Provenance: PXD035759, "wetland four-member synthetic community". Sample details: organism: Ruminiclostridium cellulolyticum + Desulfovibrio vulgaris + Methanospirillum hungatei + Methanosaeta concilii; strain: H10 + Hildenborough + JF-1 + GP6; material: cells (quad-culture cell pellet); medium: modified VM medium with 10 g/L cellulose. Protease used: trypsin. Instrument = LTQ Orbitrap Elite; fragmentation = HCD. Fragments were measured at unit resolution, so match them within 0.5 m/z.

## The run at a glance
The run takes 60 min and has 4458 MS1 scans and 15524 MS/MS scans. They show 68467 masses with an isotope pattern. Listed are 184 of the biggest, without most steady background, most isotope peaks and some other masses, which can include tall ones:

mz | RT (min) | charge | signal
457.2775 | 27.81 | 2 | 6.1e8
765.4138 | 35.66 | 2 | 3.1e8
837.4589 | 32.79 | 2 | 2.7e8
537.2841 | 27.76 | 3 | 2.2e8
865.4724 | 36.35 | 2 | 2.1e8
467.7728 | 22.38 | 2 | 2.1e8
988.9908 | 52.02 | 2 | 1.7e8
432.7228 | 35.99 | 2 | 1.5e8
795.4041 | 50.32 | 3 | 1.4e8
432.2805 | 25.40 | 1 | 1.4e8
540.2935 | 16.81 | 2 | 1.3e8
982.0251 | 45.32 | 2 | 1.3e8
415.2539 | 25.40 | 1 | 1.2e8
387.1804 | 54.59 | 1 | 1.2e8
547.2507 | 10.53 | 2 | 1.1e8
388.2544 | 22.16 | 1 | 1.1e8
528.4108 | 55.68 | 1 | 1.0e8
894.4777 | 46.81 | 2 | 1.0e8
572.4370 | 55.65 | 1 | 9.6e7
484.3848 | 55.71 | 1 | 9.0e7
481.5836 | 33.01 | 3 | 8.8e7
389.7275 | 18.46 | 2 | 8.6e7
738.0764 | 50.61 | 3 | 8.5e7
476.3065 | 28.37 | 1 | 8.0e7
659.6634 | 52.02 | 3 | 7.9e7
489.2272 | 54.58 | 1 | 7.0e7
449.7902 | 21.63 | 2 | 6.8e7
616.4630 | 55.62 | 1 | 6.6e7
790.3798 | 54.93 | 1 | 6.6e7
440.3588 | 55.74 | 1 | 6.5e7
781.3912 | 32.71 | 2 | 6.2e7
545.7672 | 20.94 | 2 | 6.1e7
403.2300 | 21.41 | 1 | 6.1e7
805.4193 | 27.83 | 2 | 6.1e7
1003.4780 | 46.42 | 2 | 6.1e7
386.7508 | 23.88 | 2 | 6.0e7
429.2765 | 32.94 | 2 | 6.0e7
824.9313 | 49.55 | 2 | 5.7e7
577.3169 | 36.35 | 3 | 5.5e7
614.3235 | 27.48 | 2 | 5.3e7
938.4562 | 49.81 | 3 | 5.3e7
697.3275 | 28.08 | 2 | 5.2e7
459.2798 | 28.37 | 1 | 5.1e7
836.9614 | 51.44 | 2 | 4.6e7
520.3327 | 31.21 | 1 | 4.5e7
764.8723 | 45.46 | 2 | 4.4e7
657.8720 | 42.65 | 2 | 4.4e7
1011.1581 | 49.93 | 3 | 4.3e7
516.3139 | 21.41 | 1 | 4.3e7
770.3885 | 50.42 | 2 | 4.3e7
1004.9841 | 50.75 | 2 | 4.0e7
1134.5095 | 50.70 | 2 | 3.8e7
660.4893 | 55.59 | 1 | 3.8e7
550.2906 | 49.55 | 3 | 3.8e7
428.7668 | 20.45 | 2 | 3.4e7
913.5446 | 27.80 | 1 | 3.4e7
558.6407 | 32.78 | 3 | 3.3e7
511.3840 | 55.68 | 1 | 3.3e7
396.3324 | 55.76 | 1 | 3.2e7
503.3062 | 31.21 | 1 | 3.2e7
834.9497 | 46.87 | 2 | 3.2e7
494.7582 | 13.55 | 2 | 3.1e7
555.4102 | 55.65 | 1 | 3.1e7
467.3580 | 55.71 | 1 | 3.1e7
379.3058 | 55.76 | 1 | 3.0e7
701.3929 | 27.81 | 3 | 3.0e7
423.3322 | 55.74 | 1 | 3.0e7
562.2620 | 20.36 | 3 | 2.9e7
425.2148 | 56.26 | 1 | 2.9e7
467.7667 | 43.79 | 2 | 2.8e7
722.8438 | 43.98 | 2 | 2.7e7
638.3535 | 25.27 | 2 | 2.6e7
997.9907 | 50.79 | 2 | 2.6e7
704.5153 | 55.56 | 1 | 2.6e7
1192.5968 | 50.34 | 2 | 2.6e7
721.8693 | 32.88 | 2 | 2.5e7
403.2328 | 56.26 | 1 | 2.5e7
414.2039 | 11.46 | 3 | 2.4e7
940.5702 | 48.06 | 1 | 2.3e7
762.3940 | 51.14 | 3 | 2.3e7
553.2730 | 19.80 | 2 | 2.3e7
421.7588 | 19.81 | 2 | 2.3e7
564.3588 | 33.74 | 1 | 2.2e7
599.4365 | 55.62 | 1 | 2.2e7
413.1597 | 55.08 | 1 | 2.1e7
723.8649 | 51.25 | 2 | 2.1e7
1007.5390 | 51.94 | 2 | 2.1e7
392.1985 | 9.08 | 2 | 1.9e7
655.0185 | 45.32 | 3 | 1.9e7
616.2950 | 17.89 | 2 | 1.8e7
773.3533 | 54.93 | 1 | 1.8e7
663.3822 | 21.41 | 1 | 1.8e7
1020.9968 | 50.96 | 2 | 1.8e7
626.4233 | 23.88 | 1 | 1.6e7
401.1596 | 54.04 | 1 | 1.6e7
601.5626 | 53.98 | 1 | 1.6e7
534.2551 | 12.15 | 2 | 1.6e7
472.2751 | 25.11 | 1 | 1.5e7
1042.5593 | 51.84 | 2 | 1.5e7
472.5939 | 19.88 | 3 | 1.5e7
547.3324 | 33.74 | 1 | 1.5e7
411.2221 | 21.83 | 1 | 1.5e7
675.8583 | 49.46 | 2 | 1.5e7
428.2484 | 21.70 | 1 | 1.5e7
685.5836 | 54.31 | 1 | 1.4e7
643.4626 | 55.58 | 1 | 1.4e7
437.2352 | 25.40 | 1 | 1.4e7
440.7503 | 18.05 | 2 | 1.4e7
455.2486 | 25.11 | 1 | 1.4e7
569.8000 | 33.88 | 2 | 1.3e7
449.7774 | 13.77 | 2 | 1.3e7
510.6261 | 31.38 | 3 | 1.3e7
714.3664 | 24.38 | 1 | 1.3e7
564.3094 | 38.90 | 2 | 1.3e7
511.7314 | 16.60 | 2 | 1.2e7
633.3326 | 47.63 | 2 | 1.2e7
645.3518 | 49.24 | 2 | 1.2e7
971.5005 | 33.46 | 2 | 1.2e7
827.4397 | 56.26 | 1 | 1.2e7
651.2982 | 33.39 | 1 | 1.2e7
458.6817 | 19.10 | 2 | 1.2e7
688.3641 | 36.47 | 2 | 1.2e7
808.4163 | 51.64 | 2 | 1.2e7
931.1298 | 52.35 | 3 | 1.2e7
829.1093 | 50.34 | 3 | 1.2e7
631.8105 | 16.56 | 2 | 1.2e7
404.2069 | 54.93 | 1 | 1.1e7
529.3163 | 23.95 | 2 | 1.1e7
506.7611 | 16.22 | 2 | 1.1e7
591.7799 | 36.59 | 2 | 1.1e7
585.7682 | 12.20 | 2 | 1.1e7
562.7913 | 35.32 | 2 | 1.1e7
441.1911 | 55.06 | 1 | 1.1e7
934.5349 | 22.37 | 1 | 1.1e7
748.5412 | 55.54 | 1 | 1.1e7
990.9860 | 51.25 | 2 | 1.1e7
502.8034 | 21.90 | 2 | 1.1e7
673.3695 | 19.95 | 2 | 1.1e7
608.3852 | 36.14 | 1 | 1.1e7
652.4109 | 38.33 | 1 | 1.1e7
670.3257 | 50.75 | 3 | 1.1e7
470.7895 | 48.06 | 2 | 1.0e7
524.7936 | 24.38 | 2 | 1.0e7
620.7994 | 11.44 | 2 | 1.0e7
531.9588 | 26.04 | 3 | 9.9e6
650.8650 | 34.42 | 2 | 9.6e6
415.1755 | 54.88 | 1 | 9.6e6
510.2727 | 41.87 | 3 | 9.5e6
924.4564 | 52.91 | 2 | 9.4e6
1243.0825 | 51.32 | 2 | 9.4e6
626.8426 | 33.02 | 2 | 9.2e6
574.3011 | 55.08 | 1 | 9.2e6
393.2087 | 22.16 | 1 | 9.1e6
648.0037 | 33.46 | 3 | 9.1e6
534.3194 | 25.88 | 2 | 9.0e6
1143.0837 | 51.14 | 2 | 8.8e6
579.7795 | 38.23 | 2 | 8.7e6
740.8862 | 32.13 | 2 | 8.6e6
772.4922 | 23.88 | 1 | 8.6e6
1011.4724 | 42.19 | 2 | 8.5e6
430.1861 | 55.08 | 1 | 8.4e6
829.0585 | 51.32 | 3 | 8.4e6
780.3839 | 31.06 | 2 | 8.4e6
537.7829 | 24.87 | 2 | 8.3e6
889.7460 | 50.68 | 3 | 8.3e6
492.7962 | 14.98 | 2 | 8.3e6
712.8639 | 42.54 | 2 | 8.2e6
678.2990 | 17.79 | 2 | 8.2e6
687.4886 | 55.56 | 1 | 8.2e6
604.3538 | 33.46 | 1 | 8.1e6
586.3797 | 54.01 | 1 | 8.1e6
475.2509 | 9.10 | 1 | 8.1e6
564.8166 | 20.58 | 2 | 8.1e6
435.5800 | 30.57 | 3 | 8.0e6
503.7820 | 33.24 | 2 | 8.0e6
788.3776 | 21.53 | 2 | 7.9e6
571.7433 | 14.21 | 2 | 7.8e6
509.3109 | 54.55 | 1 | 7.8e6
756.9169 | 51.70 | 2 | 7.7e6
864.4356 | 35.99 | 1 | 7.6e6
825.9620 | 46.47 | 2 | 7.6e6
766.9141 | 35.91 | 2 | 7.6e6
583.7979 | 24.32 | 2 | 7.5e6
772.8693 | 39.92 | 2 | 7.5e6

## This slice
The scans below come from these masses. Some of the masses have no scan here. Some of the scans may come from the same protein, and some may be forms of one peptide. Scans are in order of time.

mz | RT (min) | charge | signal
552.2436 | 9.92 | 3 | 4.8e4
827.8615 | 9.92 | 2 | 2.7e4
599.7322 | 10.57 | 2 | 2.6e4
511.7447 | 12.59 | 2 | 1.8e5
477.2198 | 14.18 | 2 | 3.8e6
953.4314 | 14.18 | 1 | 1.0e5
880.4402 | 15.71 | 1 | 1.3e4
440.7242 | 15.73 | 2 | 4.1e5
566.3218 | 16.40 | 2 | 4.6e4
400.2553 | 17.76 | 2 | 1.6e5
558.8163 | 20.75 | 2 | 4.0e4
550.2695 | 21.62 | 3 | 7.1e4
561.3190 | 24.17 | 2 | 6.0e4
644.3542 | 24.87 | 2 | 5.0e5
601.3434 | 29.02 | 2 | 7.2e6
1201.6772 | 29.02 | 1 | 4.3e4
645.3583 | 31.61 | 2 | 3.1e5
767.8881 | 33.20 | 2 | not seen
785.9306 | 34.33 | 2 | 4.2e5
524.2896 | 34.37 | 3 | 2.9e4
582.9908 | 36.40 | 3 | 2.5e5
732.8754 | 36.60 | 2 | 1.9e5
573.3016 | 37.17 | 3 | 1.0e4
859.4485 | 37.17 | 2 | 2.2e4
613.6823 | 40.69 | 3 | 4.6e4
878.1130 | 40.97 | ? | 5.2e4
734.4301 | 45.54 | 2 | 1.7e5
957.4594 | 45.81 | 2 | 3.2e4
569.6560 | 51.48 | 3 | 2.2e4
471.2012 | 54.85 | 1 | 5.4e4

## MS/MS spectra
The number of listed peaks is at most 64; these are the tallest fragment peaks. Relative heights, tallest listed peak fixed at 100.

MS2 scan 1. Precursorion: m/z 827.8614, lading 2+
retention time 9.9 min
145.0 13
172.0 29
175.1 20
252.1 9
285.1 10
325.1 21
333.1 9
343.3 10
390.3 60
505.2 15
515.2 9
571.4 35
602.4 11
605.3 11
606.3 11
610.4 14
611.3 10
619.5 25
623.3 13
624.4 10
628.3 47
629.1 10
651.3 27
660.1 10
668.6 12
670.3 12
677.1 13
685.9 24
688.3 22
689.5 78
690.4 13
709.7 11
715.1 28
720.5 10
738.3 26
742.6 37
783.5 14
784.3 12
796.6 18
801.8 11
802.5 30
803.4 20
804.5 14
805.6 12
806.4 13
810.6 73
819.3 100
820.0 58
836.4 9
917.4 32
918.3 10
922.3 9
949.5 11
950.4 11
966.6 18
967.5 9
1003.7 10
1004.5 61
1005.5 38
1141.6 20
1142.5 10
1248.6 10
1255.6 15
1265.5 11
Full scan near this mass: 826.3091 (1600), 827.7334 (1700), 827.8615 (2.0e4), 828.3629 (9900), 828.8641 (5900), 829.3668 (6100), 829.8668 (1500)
Ions assigned:
  175.1 y1
  390.3 y3
  505.2 y4
  689.5 y6
  803.4 y7
  917.4 y8
  1004.5 y9
  1141.6 y10
  571.4 y10++
  1255.6 y11
  628.3 y11++
  685.9 y12++
  742.6 y13++
  172.0 b2
  285.1 b3
  651.3 b6
  738.3 b7
  1265.5 b12
  1248.6 b12-NH3
  623.3 a6
  819.3 p-H2O++
  690.4 y6 iso1
  918.3 y8 iso1
  1005.5 y9 iso1
  1142.5 y10 iso1
Ranking:
- GNLDNHSNNPSN(+0.98)TNR, 75%
- GNLDNHSN(+0.98)NPSNTNR, 10%
- GNLDNHSNN(+0.98)PSNTNR, 10%
Protein: Peptidase C45 acyl-coenzyme A:6-aminopenicillanic acid acyl-transferase (Ccel_3232, B8I0W6)

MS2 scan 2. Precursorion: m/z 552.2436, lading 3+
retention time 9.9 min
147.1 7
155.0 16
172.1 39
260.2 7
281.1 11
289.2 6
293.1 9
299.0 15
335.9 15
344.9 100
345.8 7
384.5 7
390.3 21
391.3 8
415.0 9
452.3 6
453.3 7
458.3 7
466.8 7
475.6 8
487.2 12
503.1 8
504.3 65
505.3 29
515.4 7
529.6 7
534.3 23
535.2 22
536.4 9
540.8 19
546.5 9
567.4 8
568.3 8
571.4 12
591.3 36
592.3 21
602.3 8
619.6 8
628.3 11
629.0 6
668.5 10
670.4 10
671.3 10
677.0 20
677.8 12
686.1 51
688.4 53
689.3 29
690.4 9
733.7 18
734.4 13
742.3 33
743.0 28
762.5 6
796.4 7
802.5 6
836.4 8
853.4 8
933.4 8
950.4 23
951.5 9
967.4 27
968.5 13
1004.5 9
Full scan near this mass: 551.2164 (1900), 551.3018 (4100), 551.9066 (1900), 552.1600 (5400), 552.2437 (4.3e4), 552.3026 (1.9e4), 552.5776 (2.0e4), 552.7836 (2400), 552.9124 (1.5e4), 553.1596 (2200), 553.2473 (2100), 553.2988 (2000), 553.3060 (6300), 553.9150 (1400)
Ions assigned:
  289.2 y2
  390.3 y3
  504.3 y4
  591.3 y5
  688.4 y6
  344.9 y6++
  802.5 y7
  1004.5 y9
  503.1 y9++
  571.4 y10++
  628.3 y11++
  686.1 y12++
  742.3 y13++
  172.1 b2
  853.4 b8
  967.4 b9
  487.2 y4-NH3
  671.3 y6-NH3
  836.4 b8-NH3
  950.4 b9-NH3
  567.4 b11-H2O++
  546.5 p-H2O+++
  505.3 y4 iso1
  689.3 y6 iso1
  951.5 b9-NH3 iso1
  968.5 b9 iso1
Ranking:
- GNLDNHSN(+0.98)NPSNTNR, 80%
- GNLDN(+0.98)HSNNPSNTNR, 10%
Protein: Peptidase C45 acyl-coenzyme A:6-aminopenicillanic acid acyl-transferase (Ccel_3232, B8I0W6)

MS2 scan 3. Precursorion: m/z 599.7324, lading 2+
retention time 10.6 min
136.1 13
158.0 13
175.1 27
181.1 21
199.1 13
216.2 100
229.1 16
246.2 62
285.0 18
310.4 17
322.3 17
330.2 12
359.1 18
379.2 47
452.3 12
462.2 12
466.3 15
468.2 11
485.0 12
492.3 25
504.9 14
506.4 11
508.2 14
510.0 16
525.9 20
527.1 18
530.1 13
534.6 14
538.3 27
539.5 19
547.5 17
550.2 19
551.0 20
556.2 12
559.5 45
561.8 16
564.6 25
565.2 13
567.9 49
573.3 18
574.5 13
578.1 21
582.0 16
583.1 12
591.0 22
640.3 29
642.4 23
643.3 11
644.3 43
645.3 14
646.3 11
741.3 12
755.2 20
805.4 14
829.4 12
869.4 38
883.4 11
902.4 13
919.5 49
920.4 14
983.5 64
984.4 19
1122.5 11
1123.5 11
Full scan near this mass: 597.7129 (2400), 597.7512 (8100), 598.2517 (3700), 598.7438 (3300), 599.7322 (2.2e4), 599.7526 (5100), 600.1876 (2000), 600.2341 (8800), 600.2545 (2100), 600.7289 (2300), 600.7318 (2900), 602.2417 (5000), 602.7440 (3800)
Ions assigned:
  175.1 y1
  322.3 y2
  379.2 y3
  640.3 y5
  755.2 y6
  869.4 y7
  983.5 y8
  492.3 y8++
  216.2 b2
  330.2 b3
  158.0 y1-NH3
  508.2 y4-H2O
  199.1 b2-NH3
  591.0 p-H2O++
  984.4 y8 iso1
Ranking:
- SQNNDNM(+15.99)GM(+15.99)R, 99%
Protein: Peptidase C45 acyl-coenzyme A:6-aminopenicillanic acid acyl-transferase (Ccel_3232, B8I0W6)

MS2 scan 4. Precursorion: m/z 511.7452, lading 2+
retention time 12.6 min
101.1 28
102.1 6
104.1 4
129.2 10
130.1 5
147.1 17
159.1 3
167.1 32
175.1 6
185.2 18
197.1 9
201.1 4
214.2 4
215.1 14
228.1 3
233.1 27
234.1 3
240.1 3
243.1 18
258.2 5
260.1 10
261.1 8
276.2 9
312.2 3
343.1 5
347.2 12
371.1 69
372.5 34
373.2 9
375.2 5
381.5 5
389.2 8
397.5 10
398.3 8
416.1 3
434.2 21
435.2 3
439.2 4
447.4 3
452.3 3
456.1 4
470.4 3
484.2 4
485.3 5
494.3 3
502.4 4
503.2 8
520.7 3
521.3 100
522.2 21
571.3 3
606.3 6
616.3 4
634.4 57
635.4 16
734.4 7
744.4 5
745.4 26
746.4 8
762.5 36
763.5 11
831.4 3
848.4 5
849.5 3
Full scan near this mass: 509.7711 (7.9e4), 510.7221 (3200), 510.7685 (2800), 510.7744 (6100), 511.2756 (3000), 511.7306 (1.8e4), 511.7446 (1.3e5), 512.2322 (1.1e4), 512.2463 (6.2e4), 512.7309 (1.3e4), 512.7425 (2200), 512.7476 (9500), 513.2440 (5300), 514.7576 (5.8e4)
Ions assigned:
  147.1 y1
  276.2 y2
  347.2 y3
  434.2 y4
  521.3 y5
  634.4 y6
  762.5 y7
  389.2 b3
  502.4 b4
  129.2 y1-H2O
  258.2 y2-H2O
  616.3 y6-H2O
  744.4 y7-H2O
  745.4 y7-NH3
  243.1 b2-H2O
  371.1 b3-H2O
  484.2 b4-H2O
  485.3 b4-NH3
  571.3 b5-H2O
  233.1 a2
  848.4 a8
  104.1 imm M
  435.2 y4 iso1
  522.2 y5 iso1
  635.4 y6 iso1
  746.4 y7-NH3 iso1
  763.5 y7 iso1
Ranking:
- EMQISSAEK, 99%
Protein: Membrane fusion protein (Ccel_0595, B8I752)

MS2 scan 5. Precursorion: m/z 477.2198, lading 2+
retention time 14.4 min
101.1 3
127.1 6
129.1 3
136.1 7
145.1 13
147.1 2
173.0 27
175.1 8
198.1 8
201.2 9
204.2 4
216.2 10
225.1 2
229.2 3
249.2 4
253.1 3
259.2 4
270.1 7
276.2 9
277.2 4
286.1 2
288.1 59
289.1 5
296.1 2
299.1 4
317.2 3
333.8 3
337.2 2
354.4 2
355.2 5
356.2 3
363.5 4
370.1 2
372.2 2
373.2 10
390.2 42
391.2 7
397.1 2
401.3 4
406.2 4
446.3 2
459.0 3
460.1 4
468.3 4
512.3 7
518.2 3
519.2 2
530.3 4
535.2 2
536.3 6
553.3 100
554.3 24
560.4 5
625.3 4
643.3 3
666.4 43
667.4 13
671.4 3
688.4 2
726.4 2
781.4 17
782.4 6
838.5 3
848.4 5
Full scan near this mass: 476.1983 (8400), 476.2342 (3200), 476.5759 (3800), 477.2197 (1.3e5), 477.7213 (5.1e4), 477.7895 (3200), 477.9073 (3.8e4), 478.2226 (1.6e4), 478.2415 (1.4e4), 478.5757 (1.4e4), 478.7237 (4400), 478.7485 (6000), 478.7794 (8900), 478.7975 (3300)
Ions assigned:
  175.1 y1
  276.2 y2
  390.2 y3
  553.3 y4
  666.4 y5
  781.4 y6
  838.5 y7
  173.0 b2
  288.1 b3
  401.3 b4
  259.2 y2-NH3
  372.2 y3-H2O
  270.1 b3-H2O
  145.1 a2
  373.2 y3-NH3 or a4
  136.1 imm Y
  554.3 y4 iso1
  667.4 y5 iso1
  782.4 y6 iso1
Ranking:
- DGDLYNTR, 99%
Protein: Peptidase C45 acyl-coenzyme A:6-aminopenicillanic acid acyl-transferase (Ccel_3232, B8I0W6)

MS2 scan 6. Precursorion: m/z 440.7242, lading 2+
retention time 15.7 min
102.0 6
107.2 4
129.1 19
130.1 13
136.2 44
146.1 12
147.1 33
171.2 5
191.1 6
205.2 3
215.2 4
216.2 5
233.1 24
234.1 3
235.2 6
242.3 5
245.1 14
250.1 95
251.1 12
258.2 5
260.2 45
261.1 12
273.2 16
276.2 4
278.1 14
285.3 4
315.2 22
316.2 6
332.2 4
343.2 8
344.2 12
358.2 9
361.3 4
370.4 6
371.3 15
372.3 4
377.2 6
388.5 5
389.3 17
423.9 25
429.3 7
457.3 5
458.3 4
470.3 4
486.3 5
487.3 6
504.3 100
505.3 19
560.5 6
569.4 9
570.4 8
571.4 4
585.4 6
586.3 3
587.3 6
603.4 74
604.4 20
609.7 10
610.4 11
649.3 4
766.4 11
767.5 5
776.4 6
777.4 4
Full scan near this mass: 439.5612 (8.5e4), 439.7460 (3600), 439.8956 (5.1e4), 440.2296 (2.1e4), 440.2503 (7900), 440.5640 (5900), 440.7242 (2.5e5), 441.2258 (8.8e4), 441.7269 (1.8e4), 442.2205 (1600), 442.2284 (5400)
Ions assigned:
  147.1 y1
  260.2 y2
  389.3 y3
  504.3 y4
  603.4 y5
  766.4 y6
  278.1 b2
  377.2 b3
  129.1 y1-H2O
  242.3 y2-H2O
  371.3 y3-H2O
  486.3 y4-H2O
  487.3 y4-NH3
  585.4 y5-H2O
  250.1 a2
  136.2 imm Y
  505.3 y4 iso1
  604.4 y5 iso1
  767.5 y6 iso1
Ranking:
- NYVDEIK, 99%
Protein: Peptidase C45 acyl-coenzyme A:6-aminopenicillanic acid acyl-transferase (Ccel_3232, B8I0W6)

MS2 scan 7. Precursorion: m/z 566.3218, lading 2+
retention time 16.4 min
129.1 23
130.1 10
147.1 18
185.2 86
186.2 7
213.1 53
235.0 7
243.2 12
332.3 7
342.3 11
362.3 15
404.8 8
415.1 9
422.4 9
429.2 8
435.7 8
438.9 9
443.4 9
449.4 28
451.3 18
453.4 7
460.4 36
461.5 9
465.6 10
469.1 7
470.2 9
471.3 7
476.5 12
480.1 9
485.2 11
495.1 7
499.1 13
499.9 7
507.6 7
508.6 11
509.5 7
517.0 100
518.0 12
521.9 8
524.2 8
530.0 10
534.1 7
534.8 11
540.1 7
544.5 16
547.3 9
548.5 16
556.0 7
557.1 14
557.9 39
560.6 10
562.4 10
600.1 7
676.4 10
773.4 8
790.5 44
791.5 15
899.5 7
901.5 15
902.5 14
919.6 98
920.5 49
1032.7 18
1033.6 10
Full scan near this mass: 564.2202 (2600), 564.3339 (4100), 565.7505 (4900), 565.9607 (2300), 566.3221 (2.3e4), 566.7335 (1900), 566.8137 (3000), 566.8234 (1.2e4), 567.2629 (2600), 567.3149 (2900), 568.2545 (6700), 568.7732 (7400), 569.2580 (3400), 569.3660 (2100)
Ions assigned:
  147.1 y1
  362.3 y3
  449.4 y4
  562.4 y5
  676.4 y6
  790.5 y7
  919.6 y8
  460.4 y8++
  1032.7 y9
  517.0 y9++
  213.1 b2
  342.3 b3
  129.1 y1-H2O
  544.5 y5-H2O
  773.4 y7-NH3
  901.5 y8-H2O
  185.2 a2
  791.5 y7 iso1
  920.5 y8 iso1
  1033.6 y9 iso1
Ranking:
- VLENNISSKK, 99%
Protein: Peptidase C45 acyl-coenzyme A:6-aminopenicillanic acid acyl-transferase (Ccel_3232, B8I0W6)

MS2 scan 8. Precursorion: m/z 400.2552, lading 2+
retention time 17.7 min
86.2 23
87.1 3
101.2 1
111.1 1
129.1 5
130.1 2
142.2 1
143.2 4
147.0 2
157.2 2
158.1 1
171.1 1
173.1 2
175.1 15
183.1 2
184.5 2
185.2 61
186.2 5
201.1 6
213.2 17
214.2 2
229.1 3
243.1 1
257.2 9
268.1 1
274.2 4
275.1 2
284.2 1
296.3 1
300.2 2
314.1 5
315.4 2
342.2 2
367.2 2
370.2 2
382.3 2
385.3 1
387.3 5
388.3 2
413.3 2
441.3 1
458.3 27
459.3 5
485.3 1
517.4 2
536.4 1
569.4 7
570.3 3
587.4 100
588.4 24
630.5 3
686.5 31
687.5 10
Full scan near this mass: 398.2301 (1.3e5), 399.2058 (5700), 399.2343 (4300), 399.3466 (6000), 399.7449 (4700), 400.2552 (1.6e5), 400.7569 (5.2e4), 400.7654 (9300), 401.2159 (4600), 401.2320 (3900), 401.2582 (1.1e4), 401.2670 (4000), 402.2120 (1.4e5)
Ions assigned:
  175.1 y1
  274.2 y2
  387.3 y3
  458.3 y4
  587.4 y5
  686.5 y6
  213.2 b2
  257.2 y2-NH3
  370.2 y3-NH3
  569.4 y5-H2O
  185.2 a2
  314.1 a3
  459.3 y4 iso1
  588.4 y5 iso1
  687.5 y6 iso1
Ranking:
- IVEAIVR, 95%
Protein: L-lactate dehydrogenase (ldh, B8I648)

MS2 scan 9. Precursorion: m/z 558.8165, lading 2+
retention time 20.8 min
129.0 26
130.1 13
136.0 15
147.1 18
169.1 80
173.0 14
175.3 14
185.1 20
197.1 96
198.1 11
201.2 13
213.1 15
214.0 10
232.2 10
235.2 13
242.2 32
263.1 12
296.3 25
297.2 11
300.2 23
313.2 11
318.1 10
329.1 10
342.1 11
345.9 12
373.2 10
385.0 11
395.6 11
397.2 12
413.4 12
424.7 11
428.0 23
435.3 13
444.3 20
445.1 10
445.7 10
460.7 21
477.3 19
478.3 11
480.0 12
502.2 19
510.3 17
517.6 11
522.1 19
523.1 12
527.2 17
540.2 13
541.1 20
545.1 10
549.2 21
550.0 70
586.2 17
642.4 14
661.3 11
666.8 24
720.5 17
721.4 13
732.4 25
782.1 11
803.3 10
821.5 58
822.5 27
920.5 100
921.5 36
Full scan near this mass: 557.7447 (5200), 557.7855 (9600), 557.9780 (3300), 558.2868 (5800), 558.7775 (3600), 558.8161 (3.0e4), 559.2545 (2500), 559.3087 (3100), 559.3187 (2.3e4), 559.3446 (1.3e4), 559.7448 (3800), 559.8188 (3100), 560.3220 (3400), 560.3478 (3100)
Ions assigned:
  147.1 y1
  201.2 b2
  329.1 b3
  444.3 b4
  129.0 y1-H2O
  242.2 y2-H2O
  173.0 a2
  550.0 p-H2O++
Ranking:
- TVQDSVVQLK, 50%
- something unlisted, 50%
Protein: Uncharacterized protein (DVU_0909, Q72DM0, Nitratidesulfovibrio vulgaris), if the peptide is right

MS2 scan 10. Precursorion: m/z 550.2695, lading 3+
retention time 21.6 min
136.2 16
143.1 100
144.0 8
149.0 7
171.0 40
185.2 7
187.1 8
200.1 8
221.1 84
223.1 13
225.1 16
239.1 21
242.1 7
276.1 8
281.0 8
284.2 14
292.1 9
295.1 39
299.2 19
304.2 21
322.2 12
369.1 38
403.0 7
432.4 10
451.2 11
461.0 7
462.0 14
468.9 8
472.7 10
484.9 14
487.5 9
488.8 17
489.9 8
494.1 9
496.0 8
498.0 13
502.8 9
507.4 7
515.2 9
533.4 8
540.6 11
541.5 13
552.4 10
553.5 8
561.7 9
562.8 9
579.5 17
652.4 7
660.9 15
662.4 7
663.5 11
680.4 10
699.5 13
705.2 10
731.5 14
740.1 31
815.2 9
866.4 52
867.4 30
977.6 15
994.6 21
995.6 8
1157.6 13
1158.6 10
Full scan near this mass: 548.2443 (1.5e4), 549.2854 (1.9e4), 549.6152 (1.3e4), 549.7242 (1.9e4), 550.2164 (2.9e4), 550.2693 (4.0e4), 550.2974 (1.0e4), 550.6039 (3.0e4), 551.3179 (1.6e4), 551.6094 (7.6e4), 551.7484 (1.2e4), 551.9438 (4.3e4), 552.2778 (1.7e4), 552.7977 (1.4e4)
Ions assigned:
  284.2 y2
  276.1 y5++
  680.4 y6
  866.4 y8
  994.6 y9
  498.0 y9++
  1157.6 y10
  579.5 y10++
  660.9 y11++
  740.1 y13++
  171.0 b2
  242.1 b3
  662.4 y6-H2O
  143.1 a2
  136.2 imm Y
  867.4 y8 iso1
  995.6 y9 iso1
  1158.6 y10 iso1
Ranking:
- AVASYYQGEEPGLHK, 99%
Protein: Peptidase C45 acyl-coenzyme A:6-aminopenicillanic acid acyl-transferase (Ccel_3232, B8I0W6)

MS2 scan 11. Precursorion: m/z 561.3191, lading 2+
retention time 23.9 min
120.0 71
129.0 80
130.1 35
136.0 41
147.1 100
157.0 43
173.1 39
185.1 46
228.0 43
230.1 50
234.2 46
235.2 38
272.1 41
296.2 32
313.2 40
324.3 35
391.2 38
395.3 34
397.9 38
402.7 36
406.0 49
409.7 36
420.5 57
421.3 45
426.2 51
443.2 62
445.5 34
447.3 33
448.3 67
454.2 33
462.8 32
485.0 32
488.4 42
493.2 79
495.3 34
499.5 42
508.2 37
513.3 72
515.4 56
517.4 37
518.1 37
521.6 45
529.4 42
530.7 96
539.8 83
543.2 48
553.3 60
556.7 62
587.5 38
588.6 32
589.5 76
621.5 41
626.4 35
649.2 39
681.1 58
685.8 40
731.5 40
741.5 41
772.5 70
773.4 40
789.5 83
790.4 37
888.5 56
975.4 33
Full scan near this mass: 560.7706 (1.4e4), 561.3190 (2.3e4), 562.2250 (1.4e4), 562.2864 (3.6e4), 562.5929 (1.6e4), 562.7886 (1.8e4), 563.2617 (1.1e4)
Ions assigned:
  147.1 y1
  234.2 y2
  529.4 b5
  789.5 b7
  888.5 b8
  129.0 a1 or y1-H2O
  120.0 imm F
  790.4 b7 iso1
Ranking:
- RISGDIFVSK, 25%
- DRVKFLESK, 15%
- something unlisted, 60%

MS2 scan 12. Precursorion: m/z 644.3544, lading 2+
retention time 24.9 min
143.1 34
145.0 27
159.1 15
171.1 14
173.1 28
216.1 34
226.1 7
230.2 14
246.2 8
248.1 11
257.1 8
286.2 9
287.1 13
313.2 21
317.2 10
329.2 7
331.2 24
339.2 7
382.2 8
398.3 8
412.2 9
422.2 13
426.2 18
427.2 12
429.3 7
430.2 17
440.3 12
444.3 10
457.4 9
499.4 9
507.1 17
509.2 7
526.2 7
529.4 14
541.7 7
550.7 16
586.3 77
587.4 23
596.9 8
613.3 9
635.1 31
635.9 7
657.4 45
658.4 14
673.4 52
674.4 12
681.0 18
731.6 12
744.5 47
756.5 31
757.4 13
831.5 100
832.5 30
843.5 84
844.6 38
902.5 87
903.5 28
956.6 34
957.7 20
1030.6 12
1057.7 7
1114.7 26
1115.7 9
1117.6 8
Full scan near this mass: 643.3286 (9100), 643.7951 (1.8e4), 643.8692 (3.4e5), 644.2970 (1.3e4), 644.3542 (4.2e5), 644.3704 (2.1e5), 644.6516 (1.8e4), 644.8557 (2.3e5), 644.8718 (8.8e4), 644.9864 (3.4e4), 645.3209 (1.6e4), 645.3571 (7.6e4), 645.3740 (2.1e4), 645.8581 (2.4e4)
Ions assigned:
  246.2 y2
  317.2 y3
  430.2 y4
  529.4 y5
  586.3 y6
  673.4 y7
  744.5 y8
  831.5 y9
  902.5 y10
  1030.6 y11
  1117.6 y12
  171.1 b2
  412.2 y4-H2O
  440.3 b5-NH3
  526.2 b6-H2O
  143.1 a2
  230.2 a3
  429.3 a5
  635.1 p-H2O++
  587.4 y6 iso1
  674.4 y7 iso1
  832.5 y9 iso1
  903.5 y10 iso1
Ranking:
- GLSQASASGVLAAR, 99%
Protein: FAD dependent oxidoreductase (Ccel_1403, B8I1F9)

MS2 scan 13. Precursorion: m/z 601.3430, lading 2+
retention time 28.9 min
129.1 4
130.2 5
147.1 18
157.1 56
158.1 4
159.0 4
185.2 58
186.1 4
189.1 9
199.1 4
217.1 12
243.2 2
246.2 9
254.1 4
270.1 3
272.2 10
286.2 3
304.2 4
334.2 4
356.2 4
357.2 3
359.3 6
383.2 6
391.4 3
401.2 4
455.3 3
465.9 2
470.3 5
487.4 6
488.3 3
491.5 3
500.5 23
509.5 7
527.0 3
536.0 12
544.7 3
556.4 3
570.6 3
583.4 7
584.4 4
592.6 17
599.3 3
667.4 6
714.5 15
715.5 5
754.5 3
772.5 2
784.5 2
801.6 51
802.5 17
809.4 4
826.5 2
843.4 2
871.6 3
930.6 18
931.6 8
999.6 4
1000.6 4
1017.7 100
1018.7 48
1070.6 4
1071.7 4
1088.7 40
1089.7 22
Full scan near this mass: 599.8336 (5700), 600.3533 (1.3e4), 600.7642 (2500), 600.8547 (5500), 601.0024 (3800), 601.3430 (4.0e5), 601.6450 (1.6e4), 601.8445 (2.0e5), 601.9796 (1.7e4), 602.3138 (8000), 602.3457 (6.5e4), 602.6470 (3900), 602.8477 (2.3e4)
Ions assigned:
  147.1 y1
  246.2 y2
  359.3 y3
  487.4 y4
  714.5 y6
  801.6 y7
  930.6 y8
  465.9 y8++
  1017.7 y9
  1088.7 y10
  185.2 b2
  272.2 b3
  401.2 b4
  488.3 b5
  843.4 b8
  129.1 y1-H2O
  130.2 y1-NH3
  784.5 y7-NH3
  999.6 y9-H2O
  500.5 y9-H2O++
  1070.6 y10-H2O
  1071.7 y10-NH3
  536.0 y10-H2O++
  254.1 b3-H2O
  383.2 b4-H2O
  826.5 b8-NH3
  157.1 a2
  592.6 p-H2O++
  802.5 y7 iso1
  931.6 y8 iso1
  1018.7 y9 iso1
  1089.7 y10 iso1
Ranking:
- IASESLNQLVK, 99%
Protein: Methyl-accepting chemotaxis sensory transducer (Ccel_2179, B8I488)

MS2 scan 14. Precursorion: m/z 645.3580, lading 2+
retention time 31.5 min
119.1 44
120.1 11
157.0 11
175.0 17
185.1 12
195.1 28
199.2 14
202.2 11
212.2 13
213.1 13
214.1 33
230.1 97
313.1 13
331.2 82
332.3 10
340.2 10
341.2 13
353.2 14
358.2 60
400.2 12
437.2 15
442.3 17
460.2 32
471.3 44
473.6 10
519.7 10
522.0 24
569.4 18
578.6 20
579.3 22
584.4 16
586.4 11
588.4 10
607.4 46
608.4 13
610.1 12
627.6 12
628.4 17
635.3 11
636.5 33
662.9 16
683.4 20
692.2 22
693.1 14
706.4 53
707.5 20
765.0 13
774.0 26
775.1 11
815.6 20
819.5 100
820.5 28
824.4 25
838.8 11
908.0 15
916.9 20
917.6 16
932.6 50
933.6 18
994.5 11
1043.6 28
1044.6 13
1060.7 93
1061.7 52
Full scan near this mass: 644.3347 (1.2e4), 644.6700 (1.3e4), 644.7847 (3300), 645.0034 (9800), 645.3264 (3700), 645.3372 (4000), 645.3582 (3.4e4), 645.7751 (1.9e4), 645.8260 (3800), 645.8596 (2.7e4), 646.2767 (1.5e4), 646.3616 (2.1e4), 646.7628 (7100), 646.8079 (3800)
Ions assigned:
  331.2 y3
  460.2 y4
  607.4 y5
  706.4 y6
  819.5 y7
  932.6 y8
  1060.7 y9
  230.1 b2
  358.2 b3
  471.3 b4
  584.4 b5
  683.4 b6
  442.3 y4-H2O
  1043.6 y9-NH3
  212.2 b2-H2O
  340.2 b3-H2O
  341.2 b3-NH3
  202.2 a2
  636.5 p-H2O++
  120.1 imm F
  608.4 y5 iso1
  707.5 y6 iso1
  820.5 y7 iso1
  933.6 y8 iso1
  1044.6 y9-NH3 iso1
  1061.7 y9 iso1
Ranking:
- TQQIIVFEPSK, 99%
Protein: Peptidase C45 acyl-coenzyme A:6-aminopenicillanic acid acyl-transferase (Ccel_3232, B8I0W6)

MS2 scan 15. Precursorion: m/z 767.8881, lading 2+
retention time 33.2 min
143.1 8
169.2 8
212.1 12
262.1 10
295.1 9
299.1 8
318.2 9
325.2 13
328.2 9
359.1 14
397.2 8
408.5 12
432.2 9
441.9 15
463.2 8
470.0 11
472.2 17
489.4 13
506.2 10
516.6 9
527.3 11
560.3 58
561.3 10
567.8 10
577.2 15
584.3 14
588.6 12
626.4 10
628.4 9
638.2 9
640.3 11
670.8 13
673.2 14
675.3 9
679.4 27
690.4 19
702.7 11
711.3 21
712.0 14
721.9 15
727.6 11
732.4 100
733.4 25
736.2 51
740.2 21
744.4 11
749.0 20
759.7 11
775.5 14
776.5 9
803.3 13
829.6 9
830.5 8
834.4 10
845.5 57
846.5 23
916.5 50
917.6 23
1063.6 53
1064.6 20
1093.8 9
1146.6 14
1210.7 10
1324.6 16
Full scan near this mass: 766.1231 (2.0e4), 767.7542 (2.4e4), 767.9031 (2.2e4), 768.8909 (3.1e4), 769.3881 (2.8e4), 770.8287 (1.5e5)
Ions assigned:
  432.2 y4
  560.3 y6
  675.3 y7
  732.4 y8
  845.5 y9
  916.5 y10
  1063.6 y11
  1210.7 y12
  1324.6 y13
  325.2 b3
  472.2 b4
  690.4 b6
  803.3 b7
  673.2 b6-NH3
  775.5 a7
  561.3 y6 iso1
  733.4 y8 iso1
  846.5 y9 iso1
  917.6 y10 iso1
  1064.6 y11 iso1
Ranking:
- LPNM(+15.99)FAIGDGAGVTR, 99%
Protein: FAD dependent oxidoreductase (Ccel_1403, B8I1F9)

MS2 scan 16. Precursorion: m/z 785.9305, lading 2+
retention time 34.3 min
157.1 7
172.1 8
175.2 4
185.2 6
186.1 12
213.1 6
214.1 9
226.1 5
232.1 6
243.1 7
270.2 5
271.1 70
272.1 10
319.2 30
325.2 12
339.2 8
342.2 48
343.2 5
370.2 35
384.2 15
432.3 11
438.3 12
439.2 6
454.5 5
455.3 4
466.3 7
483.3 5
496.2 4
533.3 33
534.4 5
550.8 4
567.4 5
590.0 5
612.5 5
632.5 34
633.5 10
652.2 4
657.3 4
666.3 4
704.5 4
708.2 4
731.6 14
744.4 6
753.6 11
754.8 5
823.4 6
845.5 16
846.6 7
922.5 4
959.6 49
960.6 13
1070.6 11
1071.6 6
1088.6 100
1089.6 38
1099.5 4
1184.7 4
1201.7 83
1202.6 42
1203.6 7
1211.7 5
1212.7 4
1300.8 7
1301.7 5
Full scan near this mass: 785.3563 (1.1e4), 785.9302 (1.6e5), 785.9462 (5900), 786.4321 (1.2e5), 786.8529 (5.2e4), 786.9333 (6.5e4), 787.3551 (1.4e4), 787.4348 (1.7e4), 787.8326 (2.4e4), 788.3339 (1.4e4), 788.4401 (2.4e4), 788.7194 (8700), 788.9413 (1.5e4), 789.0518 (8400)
Ions assigned:
  175.2 y1
  232.1 y2
  319.2 y3
  432.3 y4
  533.3 y5
  632.5 y6
  731.6 y7
  845.5 y8
  959.6 y9
  1088.6 y10
  1201.7 y11
  1300.8 y12
  271.1 b3
  370.2 b4
  483.3 b5
  612.5 b6
  214.1 y2-H2O
  1070.6 y10-H2O
  1184.7 y11-NH3
  466.3 b5-NH3
  823.4 b8-NH3
  922.5 b9-NH3
  243.1 a3
  342.2 a4
  534.4 y5 iso1
  633.5 y6 iso1
  846.6 y8 iso1
  960.6 y9 iso1
  1089.6 y10 iso1
  1202.6 y11 iso1
  1301.7 y12 iso1
Ranking:
- VGNVIENNVVTISGR, 99%
Protein: Single-strand binding protein/Primosomal replication protein n (Ccel_1522, B8I248)

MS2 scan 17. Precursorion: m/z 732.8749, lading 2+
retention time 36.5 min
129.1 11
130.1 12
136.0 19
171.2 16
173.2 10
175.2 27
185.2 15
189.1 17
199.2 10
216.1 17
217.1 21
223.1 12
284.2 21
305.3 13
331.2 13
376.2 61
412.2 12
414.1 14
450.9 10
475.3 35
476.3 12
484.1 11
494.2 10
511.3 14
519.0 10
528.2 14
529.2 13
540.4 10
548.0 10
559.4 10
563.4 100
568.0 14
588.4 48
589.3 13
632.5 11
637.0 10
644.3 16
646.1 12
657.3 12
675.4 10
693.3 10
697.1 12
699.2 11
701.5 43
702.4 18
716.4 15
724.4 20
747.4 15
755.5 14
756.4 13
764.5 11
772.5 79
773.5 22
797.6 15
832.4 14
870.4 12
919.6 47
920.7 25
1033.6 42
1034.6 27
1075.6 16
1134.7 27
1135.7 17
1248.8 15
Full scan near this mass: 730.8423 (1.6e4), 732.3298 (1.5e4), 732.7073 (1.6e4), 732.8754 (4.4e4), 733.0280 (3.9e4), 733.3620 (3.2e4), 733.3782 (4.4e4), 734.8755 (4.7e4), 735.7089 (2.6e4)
Ions assigned:
  175.2 y1
  376.2 y3
  475.3 y4
  588.4 y5
  701.5 y6
  772.5 y7
  919.6 y8
  1033.6 y9
  1134.7 y10
  568.0 y10++
  1248.8 y11
  217.1 b2
  331.2 b3
  693.3 b6
  755.5 y7-NH3
  199.2 b2-H2O
  414.1 b4-H2O
  528.2 b5-H2O
  747.4 b7-NH3
  189.1 a2
  476.3 y4 iso1
  589.3 y5 iso1
  702.4 y6 iso1
  773.5 y7 iso1
  920.7 y8 iso1
  1034.6 y9 iso1
  1135.7 y10 iso1
Ranking:
- SENTNFALLVSNR, 99%
Protein: FAD dependent oxidoreductase (Ccel_1403, B8I1F9)

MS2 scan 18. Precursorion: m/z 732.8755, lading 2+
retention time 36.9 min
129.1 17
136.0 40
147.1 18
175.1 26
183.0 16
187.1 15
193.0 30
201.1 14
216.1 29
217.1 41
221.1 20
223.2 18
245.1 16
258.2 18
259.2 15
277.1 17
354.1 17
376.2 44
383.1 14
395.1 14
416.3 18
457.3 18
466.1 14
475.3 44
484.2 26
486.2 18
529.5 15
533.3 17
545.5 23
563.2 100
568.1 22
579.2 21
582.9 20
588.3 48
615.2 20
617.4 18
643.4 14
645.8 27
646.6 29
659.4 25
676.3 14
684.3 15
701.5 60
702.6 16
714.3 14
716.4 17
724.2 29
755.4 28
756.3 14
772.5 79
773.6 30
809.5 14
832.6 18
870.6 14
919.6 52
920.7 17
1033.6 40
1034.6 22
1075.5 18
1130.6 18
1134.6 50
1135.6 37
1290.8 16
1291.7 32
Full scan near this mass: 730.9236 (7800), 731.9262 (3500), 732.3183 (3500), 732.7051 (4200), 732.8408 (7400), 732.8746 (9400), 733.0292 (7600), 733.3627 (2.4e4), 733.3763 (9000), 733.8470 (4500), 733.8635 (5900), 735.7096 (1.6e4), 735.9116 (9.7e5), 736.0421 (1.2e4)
Same precursor as scan 17 and at about the same time. The peaks in common include that scan's y4, y5, y6, y7, y8, y9, y10 and y10++.
Ions assigned:
  175.1 y1
  376.2 y3
  475.3 y4
  588.3 y5
  701.5 y6
  772.5 y7
  919.6 y8
  1033.6 y9
  1134.6 y10
  568.1 y10++
  217.1 b2
  1290.8 b12
  457.3 y4-H2O
  755.4 y7-NH3
  676.3 b6-NH3
  724.2 p-H2O++
  702.6 y6 iso1
  756.3 y7-NH3 iso1
  773.6 y7 iso1
  920.7 y8 iso1
  1034.6 y9 iso1
  1135.6 y10 iso1
Ranking:
- SENTNFALLVSNR, 99%
Protein: FAD dependent oxidoreductase (Ccel_1403, B8I1F9)

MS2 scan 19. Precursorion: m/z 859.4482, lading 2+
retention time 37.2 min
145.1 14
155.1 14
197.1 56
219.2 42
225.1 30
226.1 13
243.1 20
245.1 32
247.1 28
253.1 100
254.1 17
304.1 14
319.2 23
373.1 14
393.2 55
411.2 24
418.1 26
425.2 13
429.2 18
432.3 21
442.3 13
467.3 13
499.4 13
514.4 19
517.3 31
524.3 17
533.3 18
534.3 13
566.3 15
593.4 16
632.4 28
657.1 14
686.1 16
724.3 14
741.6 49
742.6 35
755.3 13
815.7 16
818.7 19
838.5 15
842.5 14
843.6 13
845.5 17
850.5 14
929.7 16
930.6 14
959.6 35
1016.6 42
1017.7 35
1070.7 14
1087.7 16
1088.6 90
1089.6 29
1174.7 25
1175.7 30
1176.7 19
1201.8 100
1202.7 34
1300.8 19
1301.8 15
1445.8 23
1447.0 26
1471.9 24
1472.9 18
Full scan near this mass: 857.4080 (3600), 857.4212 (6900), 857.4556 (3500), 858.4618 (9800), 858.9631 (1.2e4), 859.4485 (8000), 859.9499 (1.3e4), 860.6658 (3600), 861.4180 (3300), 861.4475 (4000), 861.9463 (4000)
Against scan 16, the neutral mass is about 147.04 Da heavier. The peaks in common include scan 16's y4, y5, y6, y8, y9, y10, y11 and y12. Shifted by that mass: scan 16's b3 to 418.1 (b4 here), b4 to 517.3 (b5 here).
Ions assigned:
  319.2 y3
  432.3 y4
  533.3 y5
  632.4 y6
  845.5 y8
  959.6 y9
  1088.6 y10
  1201.8 y11
  1300.8 y12
  1471.9 y14
  247.1 b2
  304.1 b3
  418.1 b4
  517.3 b5
  499.4 b5-H2O
  219.2 a2
  850.5 p-H2O++
  1089.6 y10 iso1
  1202.7 y11 iso1
  1301.8 y12 iso1
  1472.9 y14 iso1
Ranking:
- M(+15.99)VGNVIENNVVTISGR, 99%
Protein: Single-strand binding protein/Primosomal replication protein n (Ccel_1522, B8I248)

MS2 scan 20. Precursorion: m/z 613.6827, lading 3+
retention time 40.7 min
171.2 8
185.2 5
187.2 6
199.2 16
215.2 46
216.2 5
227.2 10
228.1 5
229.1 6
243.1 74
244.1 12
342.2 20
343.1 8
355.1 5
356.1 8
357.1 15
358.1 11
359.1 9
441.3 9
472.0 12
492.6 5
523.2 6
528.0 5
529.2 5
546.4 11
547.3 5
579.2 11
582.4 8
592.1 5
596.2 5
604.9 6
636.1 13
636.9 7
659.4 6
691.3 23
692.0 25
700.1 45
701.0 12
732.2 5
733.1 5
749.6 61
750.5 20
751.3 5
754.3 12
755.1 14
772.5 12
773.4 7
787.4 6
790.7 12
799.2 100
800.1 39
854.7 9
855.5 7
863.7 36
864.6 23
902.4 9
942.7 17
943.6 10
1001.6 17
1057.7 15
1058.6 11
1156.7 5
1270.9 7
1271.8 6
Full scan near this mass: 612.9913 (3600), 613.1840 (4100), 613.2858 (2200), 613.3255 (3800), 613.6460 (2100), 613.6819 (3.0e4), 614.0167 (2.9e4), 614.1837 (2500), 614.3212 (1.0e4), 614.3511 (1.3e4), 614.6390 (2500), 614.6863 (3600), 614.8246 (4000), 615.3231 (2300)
Ions assigned:
  546.4 y4
  659.4 y5
  772.5 y6
  942.7 y8
  472.0 y8++
  1057.7 y9
  1156.7 y10
  579.2 y10++
  1270.9 y11
  636.1 y11++
  700.1 y12++
  749.6 y13++
  799.2 y14++
  863.7 y15++
  243.1 b2
  342.2 b3
  441.3 b4
  854.7 y15-H2O++
  215.2 a2
  547.3 y4 iso1
  773.4 y6 iso1
  943.6 y8 iso1
  1058.6 y9 iso1
  1271.8 y11 iso1
Ranking:
- IEVVQNVDGILIRNEK, 99%
Protein: Membrane fusion protein (Ccel_0595, B8I752)

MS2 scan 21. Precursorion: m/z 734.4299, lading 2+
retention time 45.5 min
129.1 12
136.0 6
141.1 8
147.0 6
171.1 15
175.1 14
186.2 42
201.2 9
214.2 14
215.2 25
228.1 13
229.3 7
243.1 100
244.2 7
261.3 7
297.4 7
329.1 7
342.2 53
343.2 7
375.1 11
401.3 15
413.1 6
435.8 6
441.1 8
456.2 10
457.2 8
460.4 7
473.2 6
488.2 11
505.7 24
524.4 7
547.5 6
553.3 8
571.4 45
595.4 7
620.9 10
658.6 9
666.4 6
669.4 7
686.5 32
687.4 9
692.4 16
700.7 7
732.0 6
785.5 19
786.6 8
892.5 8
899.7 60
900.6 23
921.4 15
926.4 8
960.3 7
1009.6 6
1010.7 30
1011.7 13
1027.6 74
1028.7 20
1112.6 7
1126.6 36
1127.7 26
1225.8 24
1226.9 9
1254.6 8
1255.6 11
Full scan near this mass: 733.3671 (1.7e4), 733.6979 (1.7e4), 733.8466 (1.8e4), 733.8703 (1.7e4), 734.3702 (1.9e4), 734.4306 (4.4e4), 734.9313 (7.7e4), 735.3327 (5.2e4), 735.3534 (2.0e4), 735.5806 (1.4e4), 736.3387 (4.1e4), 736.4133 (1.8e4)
Relative to scan 20, this peptide measures about 371.18 Da lighter. The peaks in common include scan 20's b2 and b3. Moved by the same mass: that scan's y4 to 175.1 (y1 here), y6 to 401.3 (y3 here), y8 to 571.4 (y5 here), y9 to 686.5 (y6 here), y10 to 785.5 (y7 here).
Ions assigned:
  175.1 y1
  401.3 y3
  571.4 y5
  686.5 y6
  785.5 y7
  899.7 y8
  1027.6 y9
  1126.6 y10
  1225.8 y11
  243.1 b2
  342.2 b3
  669.4 y6-NH3
  1009.6 y9-H2O
  1010.7 y9-NH3
  666.4 b6-NH3
  215.2 a2
  926.4 a9
  687.4 y6 iso1
  786.6 y7 iso1
  900.6 y8 iso1
  1011.7 y9-NH3 iso1
  1028.7 y9 iso1
  1127.7 y10 iso1
  1226.9 y11 iso1
Ranking:
- IEVVQNVDGILIR, 99%
Protein: Membrane fusion protein (Ccel_0595, B8I752)

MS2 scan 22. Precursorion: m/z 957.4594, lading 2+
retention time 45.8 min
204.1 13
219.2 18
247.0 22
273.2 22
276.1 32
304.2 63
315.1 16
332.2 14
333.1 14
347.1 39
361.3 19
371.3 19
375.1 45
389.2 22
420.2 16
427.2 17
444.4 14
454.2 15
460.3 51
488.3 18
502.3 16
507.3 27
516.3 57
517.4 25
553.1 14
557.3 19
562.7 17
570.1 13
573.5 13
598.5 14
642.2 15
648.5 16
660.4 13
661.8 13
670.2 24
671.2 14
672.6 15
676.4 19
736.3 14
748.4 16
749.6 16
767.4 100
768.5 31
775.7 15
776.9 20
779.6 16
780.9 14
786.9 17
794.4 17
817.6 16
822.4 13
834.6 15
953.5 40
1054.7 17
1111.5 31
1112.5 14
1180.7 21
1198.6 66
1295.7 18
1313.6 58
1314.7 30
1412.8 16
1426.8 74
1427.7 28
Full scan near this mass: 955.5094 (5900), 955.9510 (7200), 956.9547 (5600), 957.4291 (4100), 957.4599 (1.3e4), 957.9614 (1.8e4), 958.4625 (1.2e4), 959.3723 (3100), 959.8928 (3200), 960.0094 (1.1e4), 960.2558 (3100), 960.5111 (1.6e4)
Ions assigned:
  204.1 y2
  333.1 y3
  420.2 y4
  507.3 y5
  670.2 y6
  767.4 y7
  953.5 y9
  1054.7 y10
  1111.5 y11
  1198.6 y12
  1313.6 y13
  1426.8 y14
  834.6 y17++
  247.0 b2
  304.2 b3
  375.1 b4
  488.3 b5
  315.1 y3-H2O
  219.2 a2
  276.1 a3
  460.3 a5
  573.5 a6
  768.5 y7 iso1
  1112.5 y11 iso1
  1314.7 y13 iso1
  1427.7 y14 iso1
Ranking:
- VFGAILDSGTGEPYSSEGK, 99%
Protein: Peptidase C45 acyl-coenzyme A:6-aminopenicillanic acid acyl-transferase (Ccel_3232, B8I0W6)

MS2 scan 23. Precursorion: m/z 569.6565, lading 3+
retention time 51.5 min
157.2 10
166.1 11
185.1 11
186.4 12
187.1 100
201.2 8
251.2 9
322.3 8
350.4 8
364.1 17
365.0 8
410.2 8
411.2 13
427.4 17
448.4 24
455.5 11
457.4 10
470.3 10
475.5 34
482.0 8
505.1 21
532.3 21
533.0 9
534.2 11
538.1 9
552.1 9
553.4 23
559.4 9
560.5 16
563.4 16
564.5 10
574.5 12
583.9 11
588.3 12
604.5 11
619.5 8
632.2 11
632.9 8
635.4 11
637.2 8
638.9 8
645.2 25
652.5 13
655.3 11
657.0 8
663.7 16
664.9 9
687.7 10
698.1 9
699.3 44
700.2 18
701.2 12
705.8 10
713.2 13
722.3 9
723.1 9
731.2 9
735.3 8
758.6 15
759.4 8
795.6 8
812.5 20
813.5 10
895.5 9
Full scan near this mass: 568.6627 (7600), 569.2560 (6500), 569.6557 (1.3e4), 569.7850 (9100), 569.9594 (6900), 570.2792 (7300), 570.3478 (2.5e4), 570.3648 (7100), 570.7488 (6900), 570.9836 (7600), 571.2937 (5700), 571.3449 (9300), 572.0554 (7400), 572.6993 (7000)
Ions assigned:
  532.3 y5
  645.2 y6
  895.5 y8
  448.4 y8++
  505.1 y9++
  619.5 y11++
  470.3 b4
  699.3 b6
  350.4 b6++
  812.5 b7
  475.5 b8++
  588.3 b10++
  652.5 b11++
  700.2 b6 iso1
  813.5 b7 iso1
Ranking:
- RALENDLHLLQASVK, 99%
Protein: FAD dependent oxidoreductase (Ccel_1403, B8I1F9)

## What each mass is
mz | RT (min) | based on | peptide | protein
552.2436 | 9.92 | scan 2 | GNLDNHSN(+0.98)NPSNTNR (site uncertain) | Peptidase C45 acyl-coenzyme A:6-aminopenicillanic acid acyl-transferase (B8I0W6)
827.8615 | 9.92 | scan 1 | GNLDNHSNNPSN(+0.98)TNR (site uncertain) | Peptidase C45 acyl-coenzyme A:6-aminopenicillanic acid acyl-transferase (B8I0W6)
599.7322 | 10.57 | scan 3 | SQNNDNM(+15.99)GM(+15.99)R | Peptidase C45 acyl-coenzyme A:6-aminopenicillanic acid acyl-transferase (B8I0W6)
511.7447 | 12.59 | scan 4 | EMQISSAEK | Membrane fusion protein (B8I752)
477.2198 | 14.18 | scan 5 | DGDLYNTR | Peptidase C45 acyl-coenzyme A:6-aminopenicillanic acid acyl-transferase (B8I0W6)
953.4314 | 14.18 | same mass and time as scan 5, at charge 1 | DGDLYNTR | Peptidase C45 acyl-coenzyme A:6-aminopenicillanic acid acyl-transferase (B8I0W6)
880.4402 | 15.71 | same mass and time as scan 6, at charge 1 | NYVDEIK | Peptidase C45 acyl-coenzyme A:6-aminopenicillanic acid acyl-transferase (B8I0W6)
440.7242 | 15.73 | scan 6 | NYVDEIK | Peptidase C45 acyl-coenzyme A:6-aminopenicillanic acid acyl-transferase (B8I0W6)
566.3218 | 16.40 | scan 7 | VLENNISSKK | Peptidase C45 acyl-coenzyme A:6-aminopenicillanic acid acyl-transferase (B8I0W6)
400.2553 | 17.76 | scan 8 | IVEAIVR | ldh
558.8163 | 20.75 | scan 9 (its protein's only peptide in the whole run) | TVQDSVVQLK (uncertain) | Uncharacterized protein (Q72DM0), if the peptide is right (rests on one peptide)
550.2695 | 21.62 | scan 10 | AVASYYQGEEPGLHK | Peptidase C45 acyl-coenzyme A:6-aminopenicillanic acid acyl-transferase (B8I0W6)
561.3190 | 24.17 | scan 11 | RISGDIFVSK (only a guess) | -
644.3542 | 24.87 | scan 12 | GLSQASASGVLAAR | FAD dependent oxidoreductase (B8I1F9)
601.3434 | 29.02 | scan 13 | IASESLNQLVK | Methyl-accepting chemotaxis sensory transducer (B8I488)
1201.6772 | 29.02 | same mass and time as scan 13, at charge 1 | IASESLNQLVK | Methyl-accepting chemotaxis sensory transducer (B8I488)
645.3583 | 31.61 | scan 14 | TQQIIVFEPSK | Peptidase C45 acyl-coenzyme A:6-aminopenicillanic acid acyl-transferase (B8I0W6)
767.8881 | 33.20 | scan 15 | LPNM(+15.99)FAIGDGAGVTR | FAD dependent oxidoreductase (B8I1F9)
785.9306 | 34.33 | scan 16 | VGNVIENNVVTISGR | Single-strand binding protein/Primosomal replication protein n (B8I248)
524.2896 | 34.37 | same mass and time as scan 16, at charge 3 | VGNVIENNVVTISGR | Single-strand binding protein/Primosomal replication protein n (B8I248)
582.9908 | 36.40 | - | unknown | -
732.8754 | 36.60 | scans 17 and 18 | SENTNFALLVSNR | FAD dependent oxidoreductase (B8I1F9)
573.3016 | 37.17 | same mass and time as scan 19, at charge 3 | M(+15.99)VGNVIENNVVTISGR | Single-strand binding protein/Primosomal replication protein n (B8I248)
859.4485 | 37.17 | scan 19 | M(+15.99)VGNVIENNVVTISGR | Single-strand binding protein/Primosomal replication protein n (B8I248)
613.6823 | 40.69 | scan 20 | IEVVQNVDGILIRNEK | Membrane fusion protein (B8I752)
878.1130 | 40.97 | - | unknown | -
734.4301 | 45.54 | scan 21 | IEVVQNVDGILIR | Membrane fusion protein (B8I752)
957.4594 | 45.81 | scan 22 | VFGAILDSGTGEPYSSEGK | Peptidase C45 acyl-coenzyme A:6-aminopenicillanic acid acyl-transferase (B8I0W6)
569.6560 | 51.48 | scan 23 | RALENDLHLLQASVK | FAD dependent oxidoreductase (B8I1F9)
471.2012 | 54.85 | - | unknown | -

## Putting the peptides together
- Scans 1, 2, 3, 5, 6, 7, 10, 14 and 22: 8 peptides of Peptidase C45 acyl-coenzyme A:6-aminopenicillanic acid acyl-transferase (Ccel_3232, B8I0W6). These scans cover residues 107-113, 162-171, 219-237, 284-293, 328-342 and 364-397 of its 424 residues.
- Scans 4, 20 and 21: 3 peptides of Membrane fusion protein (Ccel_0595, B8I752). These scans cover residues 47-62 and 107-115 of its 417 residues.
- Scans 12, 15, 17, 18 and 23: 4 peptides of FAD dependent oxidoreductase (Ccel_1403, B8I1F9). These scans cover residues 133-147, 301-313 and 429-457 of its 466 residues.
- Scans 16 and 19: 2 peptides of Single-strand binding protein/Primosomal replication protein n (Ccel_1522, B8I248). These scans cover residues 1-16 of its 226 residues.